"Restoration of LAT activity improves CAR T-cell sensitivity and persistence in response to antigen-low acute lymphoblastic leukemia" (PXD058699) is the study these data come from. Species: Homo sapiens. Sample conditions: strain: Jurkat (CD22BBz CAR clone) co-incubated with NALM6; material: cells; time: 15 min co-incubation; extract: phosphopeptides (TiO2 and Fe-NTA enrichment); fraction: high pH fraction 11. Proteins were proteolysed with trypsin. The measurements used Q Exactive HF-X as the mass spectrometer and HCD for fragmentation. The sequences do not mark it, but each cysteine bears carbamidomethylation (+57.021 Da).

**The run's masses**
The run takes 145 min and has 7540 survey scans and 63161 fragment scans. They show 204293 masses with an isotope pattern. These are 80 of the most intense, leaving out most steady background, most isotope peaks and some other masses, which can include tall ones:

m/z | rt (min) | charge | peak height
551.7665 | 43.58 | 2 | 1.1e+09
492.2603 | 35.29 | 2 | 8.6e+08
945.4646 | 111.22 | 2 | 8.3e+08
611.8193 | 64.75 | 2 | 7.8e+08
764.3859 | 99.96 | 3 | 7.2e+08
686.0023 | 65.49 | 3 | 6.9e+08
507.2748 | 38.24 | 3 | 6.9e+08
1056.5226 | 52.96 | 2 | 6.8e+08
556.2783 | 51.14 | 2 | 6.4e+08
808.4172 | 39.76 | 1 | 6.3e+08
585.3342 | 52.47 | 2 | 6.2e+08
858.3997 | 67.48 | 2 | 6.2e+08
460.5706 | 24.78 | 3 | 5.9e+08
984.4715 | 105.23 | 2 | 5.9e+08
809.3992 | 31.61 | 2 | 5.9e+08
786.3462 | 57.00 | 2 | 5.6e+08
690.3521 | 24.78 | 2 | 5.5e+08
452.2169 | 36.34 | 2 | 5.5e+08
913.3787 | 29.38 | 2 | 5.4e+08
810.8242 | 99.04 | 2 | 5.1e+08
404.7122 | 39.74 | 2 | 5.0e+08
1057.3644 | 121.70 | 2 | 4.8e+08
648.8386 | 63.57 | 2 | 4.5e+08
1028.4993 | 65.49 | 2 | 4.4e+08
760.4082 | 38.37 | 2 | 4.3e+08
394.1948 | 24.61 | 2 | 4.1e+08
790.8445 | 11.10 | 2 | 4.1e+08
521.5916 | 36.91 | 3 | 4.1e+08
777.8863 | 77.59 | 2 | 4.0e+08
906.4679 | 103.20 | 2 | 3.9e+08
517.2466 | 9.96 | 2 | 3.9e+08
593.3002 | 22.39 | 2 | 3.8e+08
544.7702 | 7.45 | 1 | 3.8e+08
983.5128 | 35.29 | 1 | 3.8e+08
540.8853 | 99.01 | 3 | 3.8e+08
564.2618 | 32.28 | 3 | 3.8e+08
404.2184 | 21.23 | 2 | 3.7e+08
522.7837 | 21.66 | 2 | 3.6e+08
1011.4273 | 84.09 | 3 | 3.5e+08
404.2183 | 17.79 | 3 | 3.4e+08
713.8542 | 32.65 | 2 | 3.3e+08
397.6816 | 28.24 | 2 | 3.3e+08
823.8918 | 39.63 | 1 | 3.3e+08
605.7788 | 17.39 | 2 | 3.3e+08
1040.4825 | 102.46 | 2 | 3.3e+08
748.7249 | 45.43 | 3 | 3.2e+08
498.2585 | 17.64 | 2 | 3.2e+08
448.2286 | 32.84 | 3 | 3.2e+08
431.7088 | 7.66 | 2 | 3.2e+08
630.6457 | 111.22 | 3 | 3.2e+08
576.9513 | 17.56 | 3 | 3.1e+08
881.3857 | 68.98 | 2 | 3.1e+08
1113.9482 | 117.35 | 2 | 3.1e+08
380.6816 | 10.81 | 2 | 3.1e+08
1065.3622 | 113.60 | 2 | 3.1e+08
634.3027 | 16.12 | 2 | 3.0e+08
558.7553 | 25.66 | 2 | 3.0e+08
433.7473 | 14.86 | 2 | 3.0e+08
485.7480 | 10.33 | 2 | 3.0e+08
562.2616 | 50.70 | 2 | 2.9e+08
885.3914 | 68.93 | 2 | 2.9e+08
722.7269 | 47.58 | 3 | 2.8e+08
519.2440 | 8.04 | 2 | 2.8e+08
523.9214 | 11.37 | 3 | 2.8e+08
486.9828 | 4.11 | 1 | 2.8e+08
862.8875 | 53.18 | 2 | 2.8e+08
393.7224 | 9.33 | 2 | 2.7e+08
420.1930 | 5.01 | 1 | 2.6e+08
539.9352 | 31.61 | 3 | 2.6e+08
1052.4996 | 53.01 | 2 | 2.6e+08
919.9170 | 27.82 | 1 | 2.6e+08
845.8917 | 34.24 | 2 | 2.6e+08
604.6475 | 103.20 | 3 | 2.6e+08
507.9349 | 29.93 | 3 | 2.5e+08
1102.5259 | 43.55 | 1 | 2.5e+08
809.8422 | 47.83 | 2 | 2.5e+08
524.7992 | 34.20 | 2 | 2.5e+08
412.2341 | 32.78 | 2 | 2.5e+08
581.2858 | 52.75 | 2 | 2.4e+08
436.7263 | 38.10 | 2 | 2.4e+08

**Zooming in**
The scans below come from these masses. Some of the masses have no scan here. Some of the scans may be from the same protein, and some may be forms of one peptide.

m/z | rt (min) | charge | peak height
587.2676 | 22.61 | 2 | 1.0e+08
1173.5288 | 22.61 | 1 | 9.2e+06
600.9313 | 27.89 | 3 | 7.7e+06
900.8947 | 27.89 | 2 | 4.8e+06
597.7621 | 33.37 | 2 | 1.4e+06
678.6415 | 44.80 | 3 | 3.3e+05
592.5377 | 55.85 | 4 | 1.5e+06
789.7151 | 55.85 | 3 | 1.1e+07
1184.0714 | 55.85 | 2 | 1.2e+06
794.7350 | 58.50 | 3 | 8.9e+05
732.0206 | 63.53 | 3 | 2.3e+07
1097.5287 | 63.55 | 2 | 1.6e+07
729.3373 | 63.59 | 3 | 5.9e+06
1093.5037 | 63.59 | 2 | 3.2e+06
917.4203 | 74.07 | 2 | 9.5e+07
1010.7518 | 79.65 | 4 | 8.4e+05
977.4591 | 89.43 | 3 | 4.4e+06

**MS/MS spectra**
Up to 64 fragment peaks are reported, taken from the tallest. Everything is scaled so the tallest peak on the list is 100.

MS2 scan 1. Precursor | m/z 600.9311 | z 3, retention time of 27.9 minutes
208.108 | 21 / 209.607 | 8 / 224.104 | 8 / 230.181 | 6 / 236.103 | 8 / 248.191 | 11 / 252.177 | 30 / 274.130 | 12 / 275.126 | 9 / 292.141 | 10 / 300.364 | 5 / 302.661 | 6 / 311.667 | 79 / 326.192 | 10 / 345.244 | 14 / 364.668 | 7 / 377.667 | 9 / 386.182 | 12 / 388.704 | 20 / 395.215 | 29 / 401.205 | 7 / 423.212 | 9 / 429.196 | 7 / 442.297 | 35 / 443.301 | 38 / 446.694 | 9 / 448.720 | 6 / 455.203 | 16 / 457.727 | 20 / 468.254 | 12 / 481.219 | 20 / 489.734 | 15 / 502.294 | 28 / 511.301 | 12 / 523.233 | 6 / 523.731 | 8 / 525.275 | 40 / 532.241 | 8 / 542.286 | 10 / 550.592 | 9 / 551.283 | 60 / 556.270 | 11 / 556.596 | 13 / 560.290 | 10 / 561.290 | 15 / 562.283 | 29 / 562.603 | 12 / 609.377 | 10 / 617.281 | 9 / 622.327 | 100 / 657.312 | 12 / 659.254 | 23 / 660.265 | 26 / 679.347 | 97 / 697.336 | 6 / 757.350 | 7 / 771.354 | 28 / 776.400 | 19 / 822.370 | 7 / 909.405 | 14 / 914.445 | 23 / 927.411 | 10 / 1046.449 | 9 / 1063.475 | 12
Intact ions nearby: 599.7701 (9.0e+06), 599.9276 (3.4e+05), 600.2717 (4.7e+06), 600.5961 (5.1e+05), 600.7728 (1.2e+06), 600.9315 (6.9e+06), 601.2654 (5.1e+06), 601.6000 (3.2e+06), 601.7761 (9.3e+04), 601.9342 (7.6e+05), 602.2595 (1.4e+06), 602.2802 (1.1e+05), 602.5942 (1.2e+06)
What each peak is:
| m/z | ion |
|---|---|
| 252.177 | y2 |
| 274.130 | b3-H2O |
| 275.126 | internal HH |
| 292.141 | b3 |
| 302.661 | y6-H2O 2+ |
| 311.667 | y6 2+ |
| 377.667 | b7-NH3 2+ |
| 386.182 | b7 2+ |
| 388.704 | y8 2+ |
| 401.205 | a4 |
| 423.212 | y9-H3PO4 2+ |
| 429.196 | b4 |
| 468.254 | y4 |
| 525.275 | y5 |
| 542.286 | b5 |
| 622.327 | y6 |
| 657.312 | b6 |
| 679.347 | y7 |
| 771.354 | b7 |
| 776.400 | y8 |
| 927.411 | b9-H3PO4 |
Candidate sequences: {"GPHHLDNSS[+79.9663]PGPGSEAR[+6.0201]": "leaning, 75%", "GPHHLDNS[+79.9663]SPGPGSEAR[+6.0201]": "doubtful, 20%"}
These differ only in where the modification sits.
Protein: Ataxin-2-like protein (ATXN2L, Q8WWM7)

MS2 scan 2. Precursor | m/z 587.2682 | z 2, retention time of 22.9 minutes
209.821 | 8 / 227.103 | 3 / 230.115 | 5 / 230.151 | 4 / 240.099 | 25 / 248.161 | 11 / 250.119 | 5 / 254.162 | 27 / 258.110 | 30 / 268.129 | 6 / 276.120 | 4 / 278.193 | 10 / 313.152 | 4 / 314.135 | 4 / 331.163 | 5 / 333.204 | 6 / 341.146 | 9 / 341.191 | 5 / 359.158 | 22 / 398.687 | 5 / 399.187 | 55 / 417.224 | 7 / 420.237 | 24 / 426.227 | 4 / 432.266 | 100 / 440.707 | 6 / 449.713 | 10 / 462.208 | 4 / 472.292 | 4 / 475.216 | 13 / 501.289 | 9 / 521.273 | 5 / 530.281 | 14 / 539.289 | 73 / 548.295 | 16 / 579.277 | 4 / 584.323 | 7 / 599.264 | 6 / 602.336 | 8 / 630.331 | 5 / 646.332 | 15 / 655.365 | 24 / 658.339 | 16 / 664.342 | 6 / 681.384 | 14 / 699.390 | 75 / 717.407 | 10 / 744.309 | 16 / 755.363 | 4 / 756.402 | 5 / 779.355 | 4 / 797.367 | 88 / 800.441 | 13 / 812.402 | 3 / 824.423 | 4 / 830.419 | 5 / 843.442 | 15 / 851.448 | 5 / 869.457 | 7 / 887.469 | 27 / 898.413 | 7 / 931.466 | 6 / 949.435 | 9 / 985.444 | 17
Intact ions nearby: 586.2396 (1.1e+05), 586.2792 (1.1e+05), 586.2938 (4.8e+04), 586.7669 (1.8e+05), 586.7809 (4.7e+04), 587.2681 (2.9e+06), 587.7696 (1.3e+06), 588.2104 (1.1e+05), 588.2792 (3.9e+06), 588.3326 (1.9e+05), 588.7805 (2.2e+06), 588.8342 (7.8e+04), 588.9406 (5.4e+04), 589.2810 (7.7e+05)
What each peak is:
| m/z | ion |
|---|---|
| 258.110 | b3-H2O |
| 276.120 | b3 |
| 278.193 | y2 |
| 359.158 | b4-H2O |
| 399.187 | y7 2+ |
| 432.266 | y4 |
| 440.707 | y8-H2O 2+ |
| 449.713 | y8 2+ |
| 501.289 | y5-H3PO4 |
| 599.264 | y5 |
| 602.336 | y6-H3PO4 |
| 699.390 | y7-H3PO4 |
| 779.355 | y7-H2O |
| 797.367 | y7 |
| 800.441 | y8-H3PO4 |
| 887.469 | y9-H3PO4 |
| 898.413 | y8 |
| 985.444 | y9 |
Candidate sequences: {"STSTPTS[+79.9663]PGPR[+6.0201]": "confident, 99%"}
Protein: Ataxin-2-like protein (ATXN2L, Q8WWM7)

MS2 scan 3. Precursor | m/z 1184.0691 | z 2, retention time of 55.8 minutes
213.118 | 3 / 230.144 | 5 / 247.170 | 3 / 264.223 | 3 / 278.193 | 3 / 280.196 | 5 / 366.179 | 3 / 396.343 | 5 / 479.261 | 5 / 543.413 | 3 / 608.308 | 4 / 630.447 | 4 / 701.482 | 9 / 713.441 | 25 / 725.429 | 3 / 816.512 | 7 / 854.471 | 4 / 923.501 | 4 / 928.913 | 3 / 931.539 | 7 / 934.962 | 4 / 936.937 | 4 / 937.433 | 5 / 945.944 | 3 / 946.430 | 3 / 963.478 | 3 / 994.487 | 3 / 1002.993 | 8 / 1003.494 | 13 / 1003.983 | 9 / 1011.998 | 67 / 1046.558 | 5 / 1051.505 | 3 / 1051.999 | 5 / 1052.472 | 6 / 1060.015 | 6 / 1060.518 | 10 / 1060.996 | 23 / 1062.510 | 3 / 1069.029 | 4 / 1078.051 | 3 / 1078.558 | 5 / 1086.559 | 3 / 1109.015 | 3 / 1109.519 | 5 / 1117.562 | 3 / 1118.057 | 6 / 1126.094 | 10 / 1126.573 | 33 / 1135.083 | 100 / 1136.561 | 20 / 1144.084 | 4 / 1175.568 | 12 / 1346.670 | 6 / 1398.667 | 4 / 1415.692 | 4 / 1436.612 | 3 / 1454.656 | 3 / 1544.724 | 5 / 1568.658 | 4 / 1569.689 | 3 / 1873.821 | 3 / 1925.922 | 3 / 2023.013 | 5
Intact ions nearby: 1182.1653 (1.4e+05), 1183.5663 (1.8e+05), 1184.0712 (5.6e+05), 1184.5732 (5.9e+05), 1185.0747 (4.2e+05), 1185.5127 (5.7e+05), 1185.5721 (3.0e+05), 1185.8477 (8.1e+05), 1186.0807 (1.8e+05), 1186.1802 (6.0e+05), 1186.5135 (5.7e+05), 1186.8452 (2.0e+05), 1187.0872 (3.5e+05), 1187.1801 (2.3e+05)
What each peak is:
| m/z | ion |
|---|---|
| 230.144 | b2-NH3 |
| 247.170 | b2 |
| 264.223 | y2 |
| 280.196 | internal FK[+4.0251] |
| 366.179 | internal PGPN |
| 396.343 | y3 |
| 479.261 | internal PGPNI |
| 543.413 | y4 |
| 608.308 | internal PGPNIE |
| 630.447 | y5 |
| 701.482 | y6 |
| 725.429 | b7 |
| 816.512 | y7 |
| 854.471 | b8 |
| 923.501 | b9-H3PO4 |
| 931.539 | y8 |
| 934.962 | y17-H3PO4 2+ |
| 963.478 | y18-H3PO4 2+ |
| 1011.998 | y19-H3PO4 2+ |
| 1046.558 | y9 |
| 1051.999 | y19-H2O 2+ |
| 1052.472 | b19 2+ |
| 1060.015 | b20-H3PO4 2+ |
| 1060.518 | b20-H3PO4 2+ isotope |
| 1060.996 | y19 2+ |
| 1078.051 | y20-H3PO4 2+ |
| 1078.558 | y20-H3PO4 2+ isotope |
| 1109.015 | b20 2+ |
| 1109.519 | b20 2+ isotope |
| 1118.057 | y20-H2O 2+ |
| 1135.083 | precursor-H3PO4 2+ |
| 1175.568 | precursor-NH3 2+ |
| 1346.670 | y12 |
| 1415.692 | y13-H3PO4 |
| 1436.612 | b13 |
| 1544.724 | y14-H3PO4 |
| 1873.821 | b18-H3PO4 |
| 1925.922 | y18-H3PO4 |
| 2023.013 | y19-H3PO4 |
Candidate sequences: {"NK[+4.0251]PGPNIES[+79.9663]GNEDDDASFK[+4.0251]IK[+4.0251]": "confident, 99%"}
Protein: Eukaryotic translation initiation factor 5B (EIF5B, O60841)

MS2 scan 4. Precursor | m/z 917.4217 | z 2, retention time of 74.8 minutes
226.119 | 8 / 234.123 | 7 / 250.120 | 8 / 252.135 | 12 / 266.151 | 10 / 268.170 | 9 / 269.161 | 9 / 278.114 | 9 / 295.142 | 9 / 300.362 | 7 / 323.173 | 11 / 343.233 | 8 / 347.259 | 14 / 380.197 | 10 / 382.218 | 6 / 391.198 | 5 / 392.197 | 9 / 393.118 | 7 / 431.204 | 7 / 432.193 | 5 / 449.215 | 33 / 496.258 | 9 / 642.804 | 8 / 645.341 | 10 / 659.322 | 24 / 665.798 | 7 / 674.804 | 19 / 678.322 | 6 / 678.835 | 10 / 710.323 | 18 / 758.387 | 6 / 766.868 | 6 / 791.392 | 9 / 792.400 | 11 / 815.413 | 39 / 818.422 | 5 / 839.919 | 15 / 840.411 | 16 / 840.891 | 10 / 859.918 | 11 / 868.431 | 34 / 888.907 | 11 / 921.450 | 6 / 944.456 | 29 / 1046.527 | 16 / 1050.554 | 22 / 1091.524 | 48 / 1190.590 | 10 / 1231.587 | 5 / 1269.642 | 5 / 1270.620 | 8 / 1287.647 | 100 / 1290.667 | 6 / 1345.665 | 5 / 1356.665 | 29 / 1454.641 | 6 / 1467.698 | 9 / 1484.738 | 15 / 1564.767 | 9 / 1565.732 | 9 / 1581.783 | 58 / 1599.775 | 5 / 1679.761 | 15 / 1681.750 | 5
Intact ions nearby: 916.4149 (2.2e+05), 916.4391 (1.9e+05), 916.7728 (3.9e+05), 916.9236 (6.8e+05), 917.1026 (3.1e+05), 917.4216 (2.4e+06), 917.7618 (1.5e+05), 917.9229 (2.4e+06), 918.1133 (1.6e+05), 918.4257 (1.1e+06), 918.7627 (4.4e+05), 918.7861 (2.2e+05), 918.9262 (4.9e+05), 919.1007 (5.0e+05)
What each peak is:
| m/z | ion |
|---|---|
| 226.119 | internal PQ |
| 234.123 | b3-H2O |
| 250.120 | internal YN-CO |
| 252.135 | b3 |
| 268.170 | y2 |
| 278.114 | internal YN |
| 323.173 | internal PPQ |
| 380.197 | b4 |
| 382.218 | y3 |
| 393.118 | internal PQS[+79.9663] |
| 449.215 | b5-H3PO4 |
| 496.258 | y4 |
| 645.341 | b7-H3PO4 |
| 659.322 | y5 |
| 678.835 | y12-H3PO4 2+ |
| 758.387 | y6 |
| 791.392 | y14-H3PO4 2+ |
| 792.400 | b8-H3PO4 |
| 815.413 | y7 |
| 839.919 | y15-H3PO4 2+ |
| 868.431 | precursor-H3PO4 2+ |
| 888.907 | y15 2+ |
| 921.450 | b9-H3PO4 |
| 944.456 | y8 |
| 1091.524 | y9 |
| 1190.590 | y10 |
| 1269.642 | y11-H2O |
| 1270.620 | y11-NH3 |
| 1287.647 | y11 |
| 1356.665 | y12-H3PO4 |
| 1454.641 | y12 |
| 1484.738 | y13-H3PO4 |
| 1581.783 | y14-H3PO4 |
| 1679.761 | y14 |
Candidate sequences: {"GPPQS[+79.9663]PVFEGVYNNSR[+6.0201]": "confident, 99%"}
Protein: Ataxin-2-like protein (ATXN2L, Q8WWM7)

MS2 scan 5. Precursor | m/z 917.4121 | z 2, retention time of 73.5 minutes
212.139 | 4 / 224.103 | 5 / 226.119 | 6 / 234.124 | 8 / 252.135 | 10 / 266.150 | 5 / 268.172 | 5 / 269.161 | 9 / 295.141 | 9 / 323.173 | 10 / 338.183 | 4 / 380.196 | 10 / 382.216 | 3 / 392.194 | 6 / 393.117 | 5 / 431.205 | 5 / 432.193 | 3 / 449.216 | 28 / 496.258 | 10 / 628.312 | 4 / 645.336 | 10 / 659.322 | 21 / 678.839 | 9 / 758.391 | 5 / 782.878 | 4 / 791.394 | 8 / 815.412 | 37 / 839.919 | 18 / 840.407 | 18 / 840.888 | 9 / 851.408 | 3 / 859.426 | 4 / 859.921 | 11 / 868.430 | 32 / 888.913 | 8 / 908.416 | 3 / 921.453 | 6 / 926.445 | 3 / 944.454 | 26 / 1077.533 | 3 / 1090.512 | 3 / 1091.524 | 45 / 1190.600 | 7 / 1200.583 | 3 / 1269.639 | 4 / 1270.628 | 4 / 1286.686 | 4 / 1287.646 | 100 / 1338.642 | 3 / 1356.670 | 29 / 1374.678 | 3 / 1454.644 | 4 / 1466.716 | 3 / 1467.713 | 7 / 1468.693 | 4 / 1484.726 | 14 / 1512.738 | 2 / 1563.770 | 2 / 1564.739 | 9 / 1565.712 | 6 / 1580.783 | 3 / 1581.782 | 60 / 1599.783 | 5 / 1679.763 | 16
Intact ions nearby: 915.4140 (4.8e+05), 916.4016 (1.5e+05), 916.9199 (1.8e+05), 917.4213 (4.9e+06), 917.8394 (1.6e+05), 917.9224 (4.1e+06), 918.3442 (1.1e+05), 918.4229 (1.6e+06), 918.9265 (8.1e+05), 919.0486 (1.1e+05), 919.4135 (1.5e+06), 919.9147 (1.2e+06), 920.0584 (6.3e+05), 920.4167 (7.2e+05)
Same precursor as scan 4. Shared peaks include scan 4's y7, y8, y9, y10, y11, y12, y14 and y15 2+.
What each peak is:
| m/z | ion |
|---|---|
| 226.119 | internal PQ |
| 234.124 | b3-H2O |
| 252.135 | b3 |
| 268.172 | y2 |
| 323.173 | internal PPQ |
| 380.196 | b4 |
| 382.216 | y3 |
| 393.117 | internal PQS[+79.9663] |
| 449.216 | b5-H3PO4 |
| 496.258 | y4 |
| 645.336 | b7-H3PO4 |
| 659.322 | y5 |
| 678.839 | y12-H3PO4 2+ |
| 758.391 | y6 |
| 791.394 | y14-H3PO4 2+ |
| 815.412 | y7 |
| 839.919 | y15-H3PO4 2+ |
| 868.430 | precursor-H3PO4 2+ |
| 888.913 | y15 2+ |
| 908.416 | precursor-H2O 2+ |
| 921.453 | b9-H3PO4 |
| 926.445 | y8-H2O |
| 944.454 | y8 |
| 1077.533 | b11-H3PO4 |
| 1091.524 | y9 |
| 1190.600 | y10 |
| 1269.639 | y11-H2O |
| 1270.628 | y11-NH3 |
| 1287.646 | y11 |
| 1356.670 | y12-H3PO4 |
| 1454.644 | y12 |
| 1468.693 | b14-H3PO4 |
| 1484.726 | y13-H3PO4 |
| 1581.782 | y14-H3PO4 |
| 1679.763 | y14 |
Candidate sequences: {"GPPQS[+79.9663]PVFEGVYNNSR[+6.0201]": "fairly confident, 90%"}
Protein: Ataxin-2-like protein (ATXN2L, Q8WWM7)

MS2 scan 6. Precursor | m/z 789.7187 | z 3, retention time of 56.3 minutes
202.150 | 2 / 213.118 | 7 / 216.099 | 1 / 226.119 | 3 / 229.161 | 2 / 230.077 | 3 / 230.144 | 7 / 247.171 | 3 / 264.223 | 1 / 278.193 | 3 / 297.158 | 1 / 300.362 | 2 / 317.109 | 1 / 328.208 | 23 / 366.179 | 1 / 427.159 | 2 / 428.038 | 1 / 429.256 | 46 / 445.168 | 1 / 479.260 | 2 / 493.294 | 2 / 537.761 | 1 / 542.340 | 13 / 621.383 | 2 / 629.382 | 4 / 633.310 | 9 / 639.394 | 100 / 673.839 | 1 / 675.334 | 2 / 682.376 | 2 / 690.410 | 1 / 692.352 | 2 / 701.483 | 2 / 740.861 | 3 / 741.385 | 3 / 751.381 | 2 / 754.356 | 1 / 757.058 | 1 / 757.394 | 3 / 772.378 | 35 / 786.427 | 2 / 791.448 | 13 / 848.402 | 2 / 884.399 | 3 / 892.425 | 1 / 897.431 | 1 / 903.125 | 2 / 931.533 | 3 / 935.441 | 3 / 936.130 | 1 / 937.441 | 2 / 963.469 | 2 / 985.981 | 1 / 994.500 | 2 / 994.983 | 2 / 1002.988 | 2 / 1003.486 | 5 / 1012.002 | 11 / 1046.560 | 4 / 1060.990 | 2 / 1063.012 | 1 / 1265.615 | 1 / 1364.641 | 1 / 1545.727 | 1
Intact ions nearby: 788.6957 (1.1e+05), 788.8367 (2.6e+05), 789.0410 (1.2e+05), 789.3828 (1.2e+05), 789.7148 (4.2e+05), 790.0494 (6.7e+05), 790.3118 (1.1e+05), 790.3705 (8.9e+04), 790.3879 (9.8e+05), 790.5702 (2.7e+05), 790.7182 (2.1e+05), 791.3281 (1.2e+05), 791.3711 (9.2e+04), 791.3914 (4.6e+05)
The same neutral mass as scan 3, at another charge. Shared peaks include scan 3's b2, y2, y6, y8, y9 and y19 2+.
What each peak is:
| m/z | ion |
|---|---|
| 229.161 | b2-H2O |
| 230.144 | b2-NH3 |
| 247.171 | b2 |
| 264.223 | y2 |
| 673.839 | y12 2+ |
| 701.483 | y6 |
| 757.058 | precursor-H3PO4 3+ |
| 757.394 | precursor-H3PO4 3+ isotope |
| 931.533 | y8 |
| 963.469 | y18-H3PO4 2+ |
| 1003.486 | b19-H3PO4 2+ |
| 1012.002 | y19-H3PO4 2+ |
| 1046.560 | y9 |
| 1060.990 | y19 2+ |
Candidate sequences: {"NK[+4.0251]PGPNIES[+79.9663]GNEDDDASFK[+4.0251]IK[+4.0251]": "fairly confident, 90%"}
Protein: Eukaryotic translation initiation factor 5B (EIF5B, O60841)

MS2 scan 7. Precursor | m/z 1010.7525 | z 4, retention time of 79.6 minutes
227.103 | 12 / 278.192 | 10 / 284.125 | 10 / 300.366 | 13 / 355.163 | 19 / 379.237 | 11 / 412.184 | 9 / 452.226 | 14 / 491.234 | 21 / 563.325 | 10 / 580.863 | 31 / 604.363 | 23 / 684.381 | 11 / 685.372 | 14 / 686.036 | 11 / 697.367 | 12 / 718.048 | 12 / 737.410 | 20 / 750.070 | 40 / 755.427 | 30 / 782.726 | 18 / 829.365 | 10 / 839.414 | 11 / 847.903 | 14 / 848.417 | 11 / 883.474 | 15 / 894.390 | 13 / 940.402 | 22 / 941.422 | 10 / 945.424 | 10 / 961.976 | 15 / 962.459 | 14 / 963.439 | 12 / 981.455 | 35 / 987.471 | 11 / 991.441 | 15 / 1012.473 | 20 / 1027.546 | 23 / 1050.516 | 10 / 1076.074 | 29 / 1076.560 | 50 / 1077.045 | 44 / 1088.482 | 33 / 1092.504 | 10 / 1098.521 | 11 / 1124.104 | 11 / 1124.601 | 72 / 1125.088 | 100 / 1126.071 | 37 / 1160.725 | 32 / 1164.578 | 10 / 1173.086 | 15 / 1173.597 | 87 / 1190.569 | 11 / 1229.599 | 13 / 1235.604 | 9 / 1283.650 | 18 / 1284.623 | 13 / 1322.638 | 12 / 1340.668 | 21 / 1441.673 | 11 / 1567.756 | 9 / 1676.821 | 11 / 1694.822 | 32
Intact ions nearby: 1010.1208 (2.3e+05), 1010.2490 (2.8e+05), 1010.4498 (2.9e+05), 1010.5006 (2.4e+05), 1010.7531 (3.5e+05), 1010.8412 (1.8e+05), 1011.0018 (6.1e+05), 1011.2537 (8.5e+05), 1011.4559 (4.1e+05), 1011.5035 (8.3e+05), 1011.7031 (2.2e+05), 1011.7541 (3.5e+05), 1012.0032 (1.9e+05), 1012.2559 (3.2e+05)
What each peak is:
| m/z | ion |
|---|---|
| 284.125 | internal EGP |
| 355.163 | internal PEQ |
| 379.237 | internal PPLA |
| 412.184 | internal GPEQ |
| 452.226 | y4 |
| 563.325 | internal PPLAPS |
| 580.863 | y11 2+ |
| 684.381 | b6 |
| 737.410 | b7-H2O |
| 755.427 | b7 |
| 782.726 | y22 3+ |
| 839.414 | b17-NH3 2+ |
| 847.903 | b17 2+ |
| 1027.546 | y20-H3PO4 2+ |
| 1076.074 | y21-H3PO4 2+ |
| 1124.601 | y22-H3PO4 2+ |
| 1160.725 | y11 |
| 1164.578 | y22-H2O 2+ |
| 1173.597 | y22 2+ |
| 1283.650 | b13 |
| 1322.638 | b14-H2O |
| 1340.668 | b14 |
| 1676.821 | b17-H2O |
| 1694.822 | b17 |
Candidate sequences: {"EDK[+4.0251]PPLAPSGGTEGPEQPPPPCPSQTGS[+79.9663]PPVGLIK[+4.0251]GEDK[+4.0251]": "doubtful, 35%", "EDK[+4.0251]PPLAPSGGTEGPEQPPPPCPS[+79.9663]QTGSPPVGLIK[+4.0251]GEDK[+4.0251]": "doubtful, 15%", "EDK[+4.0251]PPLAPSGGTEGPEQPPPPCPSQT[+79.9663]GSPPVGLIK[+4.0251]GEDK[+4.0251]": "doubtful, 5%", "other": "tentative, 45%"}
These differ only in where the modification sits.
Protein: Ataxin-2-like protein (ATXN2L, Q8WWM7), if the peptide is right

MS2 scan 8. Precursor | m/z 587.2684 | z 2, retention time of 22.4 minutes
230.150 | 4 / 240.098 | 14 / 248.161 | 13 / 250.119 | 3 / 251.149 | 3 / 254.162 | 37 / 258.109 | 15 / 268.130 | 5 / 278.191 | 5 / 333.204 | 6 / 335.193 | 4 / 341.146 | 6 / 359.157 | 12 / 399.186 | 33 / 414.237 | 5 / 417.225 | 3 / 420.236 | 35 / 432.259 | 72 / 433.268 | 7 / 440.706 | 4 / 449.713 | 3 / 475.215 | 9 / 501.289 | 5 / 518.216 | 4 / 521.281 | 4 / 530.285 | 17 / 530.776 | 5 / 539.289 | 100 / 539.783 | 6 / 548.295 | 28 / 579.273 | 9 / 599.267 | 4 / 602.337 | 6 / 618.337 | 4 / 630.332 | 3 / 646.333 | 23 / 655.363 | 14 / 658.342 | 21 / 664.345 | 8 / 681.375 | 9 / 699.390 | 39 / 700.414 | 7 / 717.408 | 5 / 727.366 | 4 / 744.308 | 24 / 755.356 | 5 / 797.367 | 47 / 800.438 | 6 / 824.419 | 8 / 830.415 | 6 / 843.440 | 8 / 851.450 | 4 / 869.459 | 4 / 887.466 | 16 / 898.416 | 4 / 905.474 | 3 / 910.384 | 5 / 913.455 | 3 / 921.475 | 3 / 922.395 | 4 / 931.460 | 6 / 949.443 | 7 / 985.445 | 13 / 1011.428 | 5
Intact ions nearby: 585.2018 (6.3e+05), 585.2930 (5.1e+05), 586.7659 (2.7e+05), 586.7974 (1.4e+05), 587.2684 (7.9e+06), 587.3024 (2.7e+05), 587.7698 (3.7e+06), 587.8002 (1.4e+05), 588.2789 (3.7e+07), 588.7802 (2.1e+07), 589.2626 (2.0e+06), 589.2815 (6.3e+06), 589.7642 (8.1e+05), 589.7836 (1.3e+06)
Same precursor as scan 2 and at about the same time. The peaks in common include scan 2's y2, y4, y5, y7, y7 2+, y8, y8 2+ and y9.
What each peak is:
| m/z | ion |
|---|---|
| 251.149 | y5-H3PO4 2+ |
| 258.109 | b3-H2O |
| 278.191 | y2 |
| 359.157 | b4-H2O |
| 399.186 | y7 2+ |
| 432.259 | y4 |
| 440.706 | y8-H2O 2+ |
| 449.713 | y8 2+ |
| 501.289 | y5-H3PO4 |
| 599.267 | y5 |
| 602.337 | y6-H3PO4 |
| 699.390 | y7-H3PO4 |
| 797.367 | y7 |
| 800.438 | y8-H3PO4 |
| 887.466 | y9-H3PO4 |
| 898.416 | y8 |
| 985.445 | y9 |
Candidate sequences: {"STSTPTS[+79.9663]PGPR[+6.0201]": "confident, 99%"}
Protein: Ataxin-2-like protein (ATXN2L, Q8WWM7)

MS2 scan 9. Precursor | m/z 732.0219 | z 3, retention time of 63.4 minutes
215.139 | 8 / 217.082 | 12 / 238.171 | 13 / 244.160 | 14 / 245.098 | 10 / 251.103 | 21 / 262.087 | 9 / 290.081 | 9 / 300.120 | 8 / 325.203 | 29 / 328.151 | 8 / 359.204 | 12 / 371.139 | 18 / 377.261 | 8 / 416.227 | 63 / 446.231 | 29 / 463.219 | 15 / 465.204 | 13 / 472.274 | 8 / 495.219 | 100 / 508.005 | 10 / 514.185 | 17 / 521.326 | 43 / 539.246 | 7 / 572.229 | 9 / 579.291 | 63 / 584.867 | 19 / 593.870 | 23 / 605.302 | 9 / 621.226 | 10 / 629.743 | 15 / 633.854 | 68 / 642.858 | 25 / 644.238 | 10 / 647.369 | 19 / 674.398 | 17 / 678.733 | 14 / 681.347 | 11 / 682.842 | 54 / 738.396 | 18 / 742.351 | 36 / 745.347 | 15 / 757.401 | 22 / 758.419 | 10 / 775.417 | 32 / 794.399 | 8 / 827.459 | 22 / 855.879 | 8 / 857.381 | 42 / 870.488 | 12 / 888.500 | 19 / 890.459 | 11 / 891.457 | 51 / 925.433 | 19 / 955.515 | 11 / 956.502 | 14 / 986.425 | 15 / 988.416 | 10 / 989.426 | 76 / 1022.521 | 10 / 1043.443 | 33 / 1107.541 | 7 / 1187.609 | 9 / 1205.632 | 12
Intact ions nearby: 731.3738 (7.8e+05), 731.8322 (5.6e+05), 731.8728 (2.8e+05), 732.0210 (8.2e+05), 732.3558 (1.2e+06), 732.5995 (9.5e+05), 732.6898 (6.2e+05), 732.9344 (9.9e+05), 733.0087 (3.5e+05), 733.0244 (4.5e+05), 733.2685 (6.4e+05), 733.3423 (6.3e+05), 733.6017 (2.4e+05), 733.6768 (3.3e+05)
What each peak is:
| m/z | ion |
|---|---|
| 238.171 | y2 |
| 244.160 | b2-H2O |
| 325.203 | y3 |
| 446.231 | y9-H3PO4 2+ |
| 463.219 | y9-CH4SO 2+ |
| 472.274 | b4-H2O |
| 495.219 | y9 2+ |
| 521.326 | y5 |
| 605.302 | b5 |
| 647.369 | y7-H3PO4 |
| 745.347 | y7 |
| 757.401 | b7-H2O |
| 775.417 | b7 |
| 794.399 | y8-H3PO4 |
| 870.488 | b8-H2O |
| 888.500 | b8 |
| 891.457 | y9-H3PO4 |
| 925.433 | y9-CH4SO |
| 989.426 | y9 |
| 1107.541 | y11-H3PO4 |
| 1187.609 | b11-H2O |
| 1205.632 | b11 |
Candidate sequences: {"EK[+4.0251]EVDGLLTSEPM[+15.9949]GS[+79.9663]PVSSK[+4.0251]": "confident, 99%"}
Protein: Ataxin-2-like protein (ATXN2L, Q8WWM7)

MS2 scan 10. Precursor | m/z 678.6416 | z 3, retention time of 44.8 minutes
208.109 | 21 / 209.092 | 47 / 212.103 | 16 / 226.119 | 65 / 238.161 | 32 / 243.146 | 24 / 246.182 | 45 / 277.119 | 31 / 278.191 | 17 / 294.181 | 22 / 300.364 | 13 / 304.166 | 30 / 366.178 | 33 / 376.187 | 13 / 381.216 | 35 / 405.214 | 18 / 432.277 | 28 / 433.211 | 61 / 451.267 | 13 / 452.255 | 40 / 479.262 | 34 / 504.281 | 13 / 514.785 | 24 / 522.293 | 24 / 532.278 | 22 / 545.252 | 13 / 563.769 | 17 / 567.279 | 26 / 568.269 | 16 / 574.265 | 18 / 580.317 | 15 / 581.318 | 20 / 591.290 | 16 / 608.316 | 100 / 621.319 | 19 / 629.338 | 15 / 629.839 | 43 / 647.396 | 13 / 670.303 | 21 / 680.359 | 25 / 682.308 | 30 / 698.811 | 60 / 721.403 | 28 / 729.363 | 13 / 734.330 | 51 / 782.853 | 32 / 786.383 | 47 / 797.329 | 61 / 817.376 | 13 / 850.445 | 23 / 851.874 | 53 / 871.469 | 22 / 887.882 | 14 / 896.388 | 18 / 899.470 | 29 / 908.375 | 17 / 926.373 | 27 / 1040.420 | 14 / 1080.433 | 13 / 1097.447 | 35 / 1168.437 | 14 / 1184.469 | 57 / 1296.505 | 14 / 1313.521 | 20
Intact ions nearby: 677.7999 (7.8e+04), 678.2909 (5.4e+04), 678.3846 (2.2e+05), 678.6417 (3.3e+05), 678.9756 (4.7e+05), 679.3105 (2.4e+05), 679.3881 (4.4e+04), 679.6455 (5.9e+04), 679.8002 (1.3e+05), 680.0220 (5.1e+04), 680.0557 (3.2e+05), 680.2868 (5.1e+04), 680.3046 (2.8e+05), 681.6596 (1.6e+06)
What each peak is:
| m/z | ion |
|---|---|
| 212.103 | internal PN |
| 226.119 | b2-NH3 |
| 243.146 | b2 |
| 294.181 | y2 |
| 366.178 | internal PGPN |
| 381.216 | y3 |
| 452.255 | y4 |
| 479.262 | internal PGPNI |
| 567.279 | y5 |
| 591.290 | b6-NH3 |
| 608.316 | b6 |
| 682.308 | y6 |
| 721.403 | b7 |
| 734.330 | b14 2+ |
| 797.329 | y7 |
| 850.445 | b8 |
| 887.882 | y17-NH3 2+ |
| 896.388 | y17 2+ |
| 908.375 | y8-H2O |
| 926.373 | y8 |
| 1040.420 | y9 |
| 1097.447 | y10 |
| 1184.469 | y11 |
| 1296.505 | y12-NH3 |
| 1313.521 | y12 |
Candidate sequences: {"NKPGPNIESGNEDDDASFK": "confident, 99%"}
Protein: Eukaryotic translation initiation factor 5B (EIF5B, O60841)

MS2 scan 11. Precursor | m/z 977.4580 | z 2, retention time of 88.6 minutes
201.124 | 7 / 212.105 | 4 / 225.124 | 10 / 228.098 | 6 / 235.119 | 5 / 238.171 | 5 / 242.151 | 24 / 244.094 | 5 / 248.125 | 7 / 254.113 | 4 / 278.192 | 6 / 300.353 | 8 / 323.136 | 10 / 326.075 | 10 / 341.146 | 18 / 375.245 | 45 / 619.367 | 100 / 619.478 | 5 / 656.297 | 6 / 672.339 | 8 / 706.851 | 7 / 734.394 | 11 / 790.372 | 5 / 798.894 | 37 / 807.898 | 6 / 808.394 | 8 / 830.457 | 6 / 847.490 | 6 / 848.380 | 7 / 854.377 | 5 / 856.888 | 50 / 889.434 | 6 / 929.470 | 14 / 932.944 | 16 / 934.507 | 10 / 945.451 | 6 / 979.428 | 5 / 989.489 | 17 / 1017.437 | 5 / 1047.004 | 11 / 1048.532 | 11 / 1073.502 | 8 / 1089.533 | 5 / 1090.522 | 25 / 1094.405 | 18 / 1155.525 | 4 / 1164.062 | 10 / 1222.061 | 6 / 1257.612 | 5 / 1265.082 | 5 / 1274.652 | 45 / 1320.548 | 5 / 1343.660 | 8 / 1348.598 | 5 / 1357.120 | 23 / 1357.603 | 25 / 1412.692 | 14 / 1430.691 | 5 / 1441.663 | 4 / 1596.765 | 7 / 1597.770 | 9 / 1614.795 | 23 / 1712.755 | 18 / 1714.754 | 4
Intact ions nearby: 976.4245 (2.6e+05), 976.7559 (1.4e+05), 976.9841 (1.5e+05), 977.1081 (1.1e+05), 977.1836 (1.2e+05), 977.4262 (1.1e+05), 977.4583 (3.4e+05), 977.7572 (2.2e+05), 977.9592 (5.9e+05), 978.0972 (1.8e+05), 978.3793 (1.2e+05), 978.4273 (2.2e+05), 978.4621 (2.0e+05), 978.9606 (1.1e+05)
What each peak is:
| m/z | ion |
|---|---|
| 201.124 | internal SL |
| 225.124 | b2-NH3 |
| 242.151 | b2 |
| 244.094 | internal EN |
| 278.192 | y2 |
| 323.136 | internal PEN-H2O |
| 341.146 | internal PEN |
| 375.245 | y3 |
| 619.367 | y5 |
| 672.339 | y12-H3PO4 2+ |
| 734.394 | y6 |
| 807.898 | y15-H3PO4 2+ |
| 808.394 | b8-H3PO4 |
| 830.457 | y7-NH3 |
| 847.490 | y7 |
| 848.380 | y15-NH3 2+ |
| 856.888 | y15 2+ |
| 934.507 | y8 |
| 1257.612 | y11-NH3 |
| 1274.652 | y11 |
| 1343.660 | y12-H3PO4 |
| 1430.691 | y13-H3PO4 |
| 1441.663 | y12 |
| 1614.795 | y15-H3PO4 |
| 1712.755 | y15 |
Candidate sequences: {"LQPSSS[+79.9663]PENSLDPFPPR[+6.0201]": "confident, 98%"}
Protein: Ataxin-2-like protein (ATXN2L, Q8WWM7)

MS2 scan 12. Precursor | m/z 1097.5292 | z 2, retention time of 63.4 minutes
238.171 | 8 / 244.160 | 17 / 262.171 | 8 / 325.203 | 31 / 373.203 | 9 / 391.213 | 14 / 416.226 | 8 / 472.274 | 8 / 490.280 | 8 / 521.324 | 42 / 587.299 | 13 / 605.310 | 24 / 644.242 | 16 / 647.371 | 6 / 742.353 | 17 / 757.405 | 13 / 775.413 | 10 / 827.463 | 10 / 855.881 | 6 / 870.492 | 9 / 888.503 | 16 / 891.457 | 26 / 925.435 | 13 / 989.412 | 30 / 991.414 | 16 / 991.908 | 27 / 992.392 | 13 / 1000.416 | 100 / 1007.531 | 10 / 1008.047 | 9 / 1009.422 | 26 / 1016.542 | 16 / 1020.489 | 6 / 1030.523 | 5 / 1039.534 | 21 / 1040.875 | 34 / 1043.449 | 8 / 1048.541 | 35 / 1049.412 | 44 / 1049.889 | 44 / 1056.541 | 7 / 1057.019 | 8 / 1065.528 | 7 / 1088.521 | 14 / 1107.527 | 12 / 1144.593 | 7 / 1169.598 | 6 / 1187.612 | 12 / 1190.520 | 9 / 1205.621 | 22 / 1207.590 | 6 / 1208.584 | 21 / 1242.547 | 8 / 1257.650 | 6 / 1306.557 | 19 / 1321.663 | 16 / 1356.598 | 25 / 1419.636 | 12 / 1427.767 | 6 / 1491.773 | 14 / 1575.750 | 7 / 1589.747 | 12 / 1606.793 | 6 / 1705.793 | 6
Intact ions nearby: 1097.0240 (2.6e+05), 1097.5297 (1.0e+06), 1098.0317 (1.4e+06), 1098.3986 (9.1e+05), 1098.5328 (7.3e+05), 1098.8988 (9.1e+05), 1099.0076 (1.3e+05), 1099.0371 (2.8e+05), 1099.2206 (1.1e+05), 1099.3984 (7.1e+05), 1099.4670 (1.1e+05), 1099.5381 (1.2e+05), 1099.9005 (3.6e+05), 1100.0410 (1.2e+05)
Same neutral mass as scan 9, in a different charge state and at about the same time. Recurring here: scan 9's b5, b7, b8, b11, y2, y3 and y5.
What each peak is:
| m/z | ion |
|---|---|
| 238.171 | y2 |
| 244.160 | b2-H2O |
| 262.171 | b2 |
| 325.203 | y3 |
| 373.203 | b3-H2O |
| 391.213 | b3 |
| 472.274 | b4-H2O |
| 490.280 | b4 |
| 521.324 | y5 |
| 587.299 | b5-H2O |
| 605.310 | b5 |
| 647.371 | y7-H3PO4 |
| 757.405 | b7-H2O |
| 775.413 | b7 |
| 870.492 | b8-H2O |
| 888.503 | b8 |
| 891.457 | y9-H3PO4 |
| 925.435 | y9-CH4SO |
| 1020.489 | y10-H3PO4 |
| 1048.541 | precursor-H3PO4 2+ |
| 1065.528 | precursor-CH4SO 2+ |
| 1088.521 | precursor-H2O 2+ |
| 1107.527 | y11-H3PO4 |
| 1187.612 | b11-H2O |
| 1205.621 | b11 |
| 1208.584 | y12-H3PO4 |
| 1306.557 | y12 |
| 1321.663 | y13-H3PO4 |
| 1419.636 | y13 |
| 1491.773 | y15-H3PO4 |
| 1575.750 | b15-H3PO4 |
| 1589.747 | y15 |
| 1606.793 | y16-H3PO4 |
Candidate sequences: {"EK[+4.0251]EVDGLLTSEPM[+15.9949]GS[+79.9663]PVSSK[+4.0251]": "confident, 99%"}
Protein: Ataxin-2-like protein (ATXN2L, Q8WWM7)

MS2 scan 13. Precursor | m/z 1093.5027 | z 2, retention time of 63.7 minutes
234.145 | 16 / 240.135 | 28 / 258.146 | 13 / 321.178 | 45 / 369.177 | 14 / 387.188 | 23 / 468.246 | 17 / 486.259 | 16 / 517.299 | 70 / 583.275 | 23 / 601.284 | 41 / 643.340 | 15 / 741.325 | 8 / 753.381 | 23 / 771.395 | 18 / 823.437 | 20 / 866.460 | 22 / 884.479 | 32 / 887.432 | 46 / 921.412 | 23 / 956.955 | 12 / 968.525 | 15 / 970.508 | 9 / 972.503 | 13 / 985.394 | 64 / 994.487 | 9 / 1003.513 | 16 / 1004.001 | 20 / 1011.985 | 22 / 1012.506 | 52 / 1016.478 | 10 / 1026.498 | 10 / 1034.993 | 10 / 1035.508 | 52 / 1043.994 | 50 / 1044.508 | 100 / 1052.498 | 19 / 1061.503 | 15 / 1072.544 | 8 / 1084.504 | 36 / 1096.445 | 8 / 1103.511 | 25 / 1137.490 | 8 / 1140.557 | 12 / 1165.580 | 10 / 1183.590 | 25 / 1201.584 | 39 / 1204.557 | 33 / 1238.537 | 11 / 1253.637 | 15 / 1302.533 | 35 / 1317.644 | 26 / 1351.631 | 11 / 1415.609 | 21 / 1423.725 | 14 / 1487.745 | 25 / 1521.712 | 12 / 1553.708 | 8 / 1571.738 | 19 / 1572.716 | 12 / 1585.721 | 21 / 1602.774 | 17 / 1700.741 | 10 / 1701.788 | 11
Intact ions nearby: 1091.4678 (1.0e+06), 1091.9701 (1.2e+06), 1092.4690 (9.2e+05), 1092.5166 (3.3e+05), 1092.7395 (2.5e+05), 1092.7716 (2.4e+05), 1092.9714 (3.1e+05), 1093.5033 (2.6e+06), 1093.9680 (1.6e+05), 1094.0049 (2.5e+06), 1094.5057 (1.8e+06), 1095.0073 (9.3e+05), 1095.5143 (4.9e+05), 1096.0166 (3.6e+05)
What each peak is:
| m/z | ion |
|---|---|
| 234.145 | y2 |
| 240.135 | b2-H2O |
| 258.146 | b2 |
| 321.178 | y3 |
| 369.177 | b3-H2O |
| 387.188 | b3 |
| 468.246 | b4-H2O |
| 486.259 | b4 |
| 517.299 | y5 |
| 583.275 | b5-H2O |
| 601.284 | b5 |
| 643.340 | y7-H3PO4 |
| 741.325 | y7 |
| 753.381 | b7-H2O |
| 771.395 | b7 |
| 866.460 | b8-H2O |
| 884.479 | b8 |
| 887.432 | y9-H3PO4 |
| 921.412 | y9-CH4SO |
| 985.394 | y9 |
| 1016.478 | y10-H3PO4 |
| 1044.508 | precursor-H3PO4 2+ |
| 1061.503 | precursor-CH4SO 2+ |
| 1072.544 | b10 |
| 1084.504 | precursor-H2O 2+ |
| 1096.445 | y10-H2O |
| 1103.511 | y11-H3PO4 |
| 1137.490 | y11-CH4SO |
| 1183.590 | b11-H2O |
| 1201.584 | b11 |
| 1204.557 | y12-H3PO4 |
| 1238.537 | y12-CH4SO |
| 1302.533 | y12 |
| 1317.644 | y13-H3PO4 |
| 1415.609 | y13 |
| 1487.745 | y15-H3PO4 |
| 1571.738 | b15-H3PO4 |
| 1585.721 | y15 |
| 1602.774 | y16-H3PO4 |
| 1700.741 | y16 |
Candidate sequences: {"EKEVDGLLTSEPM[+15.9949]GS[+79.9663]PVSSK": "confident, 99%"}
Protein: Ataxin-2-like protein (ATXN2L, Q8WWM7)

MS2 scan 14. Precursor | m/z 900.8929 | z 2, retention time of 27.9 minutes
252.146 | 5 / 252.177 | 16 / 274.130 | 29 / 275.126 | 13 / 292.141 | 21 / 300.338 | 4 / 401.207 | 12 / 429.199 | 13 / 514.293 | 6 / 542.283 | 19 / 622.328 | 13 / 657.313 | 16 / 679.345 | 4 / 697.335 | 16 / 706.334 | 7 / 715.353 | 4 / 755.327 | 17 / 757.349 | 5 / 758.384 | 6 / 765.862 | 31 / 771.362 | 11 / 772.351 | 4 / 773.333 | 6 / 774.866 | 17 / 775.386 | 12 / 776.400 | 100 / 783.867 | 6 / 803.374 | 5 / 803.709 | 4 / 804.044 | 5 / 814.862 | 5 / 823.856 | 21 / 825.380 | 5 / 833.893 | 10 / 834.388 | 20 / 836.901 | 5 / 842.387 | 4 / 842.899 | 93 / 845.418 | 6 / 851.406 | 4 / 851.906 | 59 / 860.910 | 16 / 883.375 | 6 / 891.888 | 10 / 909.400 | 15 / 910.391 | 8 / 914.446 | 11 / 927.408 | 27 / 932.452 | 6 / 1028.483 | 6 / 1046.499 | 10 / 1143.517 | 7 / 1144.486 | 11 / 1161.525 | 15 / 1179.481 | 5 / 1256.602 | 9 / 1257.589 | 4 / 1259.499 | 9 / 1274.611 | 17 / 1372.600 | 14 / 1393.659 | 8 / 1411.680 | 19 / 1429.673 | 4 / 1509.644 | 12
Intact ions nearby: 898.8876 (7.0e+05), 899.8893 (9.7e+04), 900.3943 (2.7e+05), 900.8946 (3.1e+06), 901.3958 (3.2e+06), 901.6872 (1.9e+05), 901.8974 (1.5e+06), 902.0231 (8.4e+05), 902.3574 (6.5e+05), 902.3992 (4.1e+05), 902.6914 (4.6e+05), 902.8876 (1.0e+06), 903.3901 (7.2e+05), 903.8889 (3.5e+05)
What each peak is:
| m/z | ion |
|---|---|
| 252.177 | y2 |
| 274.130 | b3-H2O |
| 275.126 | internal HH |
| 292.141 | b3 |
| 401.207 | a4 |
| 429.199 | b4 |
| 514.293 | a5 |
| 542.283 | b5 |
| 622.328 | y6 |
| 657.313 | b6 |
| 679.345 | y7 |
| 706.334 | y14-H3PO4 2+ |
| 755.327 | y14 2+ |
| 758.384 | y8-H2O |
| 771.362 | b7 |
| 774.866 | y15-H3PO4 2+ |
| 776.400 | y8 |
| 814.862 | y15-H2O 2+ |
| 823.856 | y15 2+ |
| 845.418 | y9-H3PO4 |
| 851.906 | precursor-H3PO4 2+ |
| 891.888 | precursor-H2O 2+ |
| 927.408 | b9-H3PO4 |
| 932.452 | y10-H3PO4 |
| 1046.499 | y11-H3PO4 |
| 1144.486 | y11 |
| 1161.525 | y12-H3PO4 |
| 1259.499 | y12 |
| 1274.611 | y13-H3PO4 |
| 1372.600 | y13 |
| 1411.680 | y14-H3PO4 |
| 1509.644 | y14 |
Candidate sequences: {"GPHHLDNSS[+79.9663]PGPGSEAR[+6.0201]": "fairly confident, 95%"}
Protein: Ataxin-2-like protein (ATXN2L, Q8WWM7)

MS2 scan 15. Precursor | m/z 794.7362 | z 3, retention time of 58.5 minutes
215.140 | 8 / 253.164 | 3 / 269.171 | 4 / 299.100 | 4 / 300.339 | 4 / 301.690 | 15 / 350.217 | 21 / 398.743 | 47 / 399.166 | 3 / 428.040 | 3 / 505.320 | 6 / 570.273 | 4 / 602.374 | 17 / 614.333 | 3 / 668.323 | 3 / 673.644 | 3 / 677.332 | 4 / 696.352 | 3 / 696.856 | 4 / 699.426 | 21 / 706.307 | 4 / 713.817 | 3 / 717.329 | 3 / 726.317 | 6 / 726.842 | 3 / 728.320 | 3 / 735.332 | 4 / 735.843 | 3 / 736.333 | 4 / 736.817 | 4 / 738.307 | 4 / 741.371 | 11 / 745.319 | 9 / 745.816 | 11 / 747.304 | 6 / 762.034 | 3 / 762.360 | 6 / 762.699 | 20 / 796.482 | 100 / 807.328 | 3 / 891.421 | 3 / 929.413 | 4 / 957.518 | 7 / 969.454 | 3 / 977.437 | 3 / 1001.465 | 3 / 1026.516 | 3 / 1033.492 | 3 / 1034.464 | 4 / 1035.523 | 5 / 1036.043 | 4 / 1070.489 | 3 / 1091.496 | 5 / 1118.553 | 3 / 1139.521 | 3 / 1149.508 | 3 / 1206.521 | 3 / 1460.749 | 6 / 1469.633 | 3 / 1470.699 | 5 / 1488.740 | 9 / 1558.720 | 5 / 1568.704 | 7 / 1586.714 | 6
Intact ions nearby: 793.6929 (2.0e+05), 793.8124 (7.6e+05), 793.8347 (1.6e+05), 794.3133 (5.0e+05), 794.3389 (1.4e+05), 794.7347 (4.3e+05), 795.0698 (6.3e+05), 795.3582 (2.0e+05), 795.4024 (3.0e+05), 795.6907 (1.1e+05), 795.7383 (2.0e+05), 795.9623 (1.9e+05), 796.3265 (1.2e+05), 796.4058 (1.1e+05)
What each peak is:
| m/z | ion |
|---|---|
| 215.140 | b2 |
| 253.164 | y5 2+ |
| 301.690 | y6 2+ |
| 350.217 | y7 2+ |
| 398.743 | y8 2+ |
| 505.320 | y5 |
| 602.374 | y6 |
| 699.426 | y7 |
| 796.482 | y8 |
| 929.413 | b8 |
| 957.518 | y19 2+ |
| 1469.633 | b14-H2O |
| 1488.740 | b15-H3PO4 |
| 1558.720 | a15 |
| 1568.704 | b15-H2O |
| 1586.714 | b15 |
Candidate sequences: {"TLSS[+79.9663]PSNR[+6.0201]PSGETSVPPPPAVGR[+6.0201]": "leaning, 70%", "TLS[+79.9663]SPSNR[+6.0201]PSGETSVPPPPAVGR[+6.0201]": "doubtful, 20%"}
These differ only in where the modification sits.
Protein: Ataxin-2-like protein (ATXN2L, Q8WWM7)

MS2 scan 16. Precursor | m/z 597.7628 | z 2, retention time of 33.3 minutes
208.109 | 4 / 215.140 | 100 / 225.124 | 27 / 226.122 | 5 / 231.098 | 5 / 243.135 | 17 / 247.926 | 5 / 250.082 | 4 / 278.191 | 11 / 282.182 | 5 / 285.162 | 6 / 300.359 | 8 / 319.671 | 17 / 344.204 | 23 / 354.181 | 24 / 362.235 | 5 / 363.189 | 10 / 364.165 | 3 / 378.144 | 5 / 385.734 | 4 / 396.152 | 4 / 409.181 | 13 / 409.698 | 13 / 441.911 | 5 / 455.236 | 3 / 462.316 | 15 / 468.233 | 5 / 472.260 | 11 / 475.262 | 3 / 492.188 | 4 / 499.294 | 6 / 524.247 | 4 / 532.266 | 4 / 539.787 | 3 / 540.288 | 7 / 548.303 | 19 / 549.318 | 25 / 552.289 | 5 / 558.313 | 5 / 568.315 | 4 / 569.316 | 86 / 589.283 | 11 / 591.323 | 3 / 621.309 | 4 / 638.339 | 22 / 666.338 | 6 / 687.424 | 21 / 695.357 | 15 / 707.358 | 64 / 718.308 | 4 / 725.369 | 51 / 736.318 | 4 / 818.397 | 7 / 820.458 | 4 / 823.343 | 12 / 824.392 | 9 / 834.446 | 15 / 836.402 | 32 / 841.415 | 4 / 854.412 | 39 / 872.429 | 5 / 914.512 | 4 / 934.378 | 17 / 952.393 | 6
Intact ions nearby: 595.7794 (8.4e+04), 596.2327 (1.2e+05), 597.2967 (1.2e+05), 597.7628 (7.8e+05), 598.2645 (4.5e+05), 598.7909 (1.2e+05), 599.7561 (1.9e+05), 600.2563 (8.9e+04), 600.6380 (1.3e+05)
What each peak is:
| m/z | ion |
|---|---|
| 215.140 | a2 |
| 225.124 | b2-H2O |
| 226.122 | internal PQ |
| 243.135 | b2 |
| 285.162 | y4 2+ |
| 319.671 | y5-H3PO4 2+ |
| 344.204 | y2 |
| 363.189 | y6-H3PO4 2+ |
| 455.236 | y3-NH3 |
| 472.260 | y3 |
| 552.289 | y4-NH3 |
| 569.316 | y4 |
| 638.339 | y5-H3PO4 |
| 718.308 | y5-H2O |
| 725.369 | y6-H3PO4 |
| 736.318 | y5 |
| 823.343 | y6 |
| 854.412 | y7-H3PO4 |
| 934.378 | y7-H2O |
| 952.393 | y7 |
Candidate sequences: {"EIESS[+79.9663]PQYR[+6.0201]": "confident, 99%"}
Protein: Ataxin-2-like protein (ATXN2L, Q8WWM7)

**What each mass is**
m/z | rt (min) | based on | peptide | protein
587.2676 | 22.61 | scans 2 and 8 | STSTPTS[+79.9663]PGPR[+6.0201] | ATXN2L
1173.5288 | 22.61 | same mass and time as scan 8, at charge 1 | STSTPTS[+79.9663]PGPR[+6.0201] | ATXN2L
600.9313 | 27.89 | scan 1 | GPHHLDNSS[+79.9663]PGPGSEAR[+6.0201] (site uncertain) | ATXN2L
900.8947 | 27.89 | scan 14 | GPHHLDNSS[+79.9663]PGPGSEAR[+6.0201] | ATXN2L
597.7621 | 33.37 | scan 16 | EIESS[+79.9663]PQYR[+6.0201] | ATXN2L
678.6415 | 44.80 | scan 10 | NKPGPNIESGNEDDDASFK | EIF5B
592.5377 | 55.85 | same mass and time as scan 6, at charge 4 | NK[+4.0251]PGPNIES[+79.9663]GNEDDDASFK[+4.0251]IK[+4.0251] | EIF5B
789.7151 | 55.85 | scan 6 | NK[+4.0251]PGPNIES[+79.9663]GNEDDDASFK[+4.0251]IK[+4.0251] | EIF5B
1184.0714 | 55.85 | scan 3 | NK[+4.0251]PGPNIES[+79.9663]GNEDDDASFK[+4.0251]IK[+4.0251] | EIF5B
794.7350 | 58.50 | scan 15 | TLSS[+79.9663]PSNR[+6.0201]PSGETSVPPPPAVGR[+6.0201] (site uncertain) | ATXN2L
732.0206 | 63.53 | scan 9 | EK[+4.0251]EVDGLLTSEPM[+15.9949]GS[+79.9663]PVSSK[+4.0251] | ATXN2L
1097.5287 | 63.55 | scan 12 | EK[+4.0251]EVDGLLTSEPM[+15.9949]GS[+79.9663]PVSSK[+4.0251] | ATXN2L
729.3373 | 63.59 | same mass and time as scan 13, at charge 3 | EKEVDGLLTSEPM[+15.9949]GS[+79.9663]PVSSK | ATXN2L
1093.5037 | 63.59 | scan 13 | EKEVDGLLTSEPM[+15.9949]GS[+79.9663]PVSSK | ATXN2L
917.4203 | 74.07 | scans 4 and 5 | GPPQS[+79.9663]PVFEGVYNNSR[+6.0201] | ATXN2L
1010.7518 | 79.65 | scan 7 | EDK[+4.0251]PPLAPSGGTEGPEQPPPPCPSQTGS[+79.9663]PPVGLIK[+4.0251]GEDK[+4.0251] (only a guess) | ATXN2L, if the peptide is right
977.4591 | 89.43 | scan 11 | LQPSSS[+79.9663]PENSLDPFPPR[+6.0201] | ATXN2L

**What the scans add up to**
- Scans 1, 2, 4, 5, 8, 9, 11, 12, 13, 14, 15 and 16: 7 peptides of Ataxin-2-like protein (ATXN2L, Q8WWM7). These scans cover residues 107-122, 302-310, 383-399, 421-443, 554-570, 580-599 and 678-688 of its 1075 residues. Scan 7 may belong here too.
- Scans 3, 6 and 10: 2 peptides of Eukaryotic translation initiation factor 5B (EIF5B, O60841). These scans cover residues 206-226 of its 1220 residues.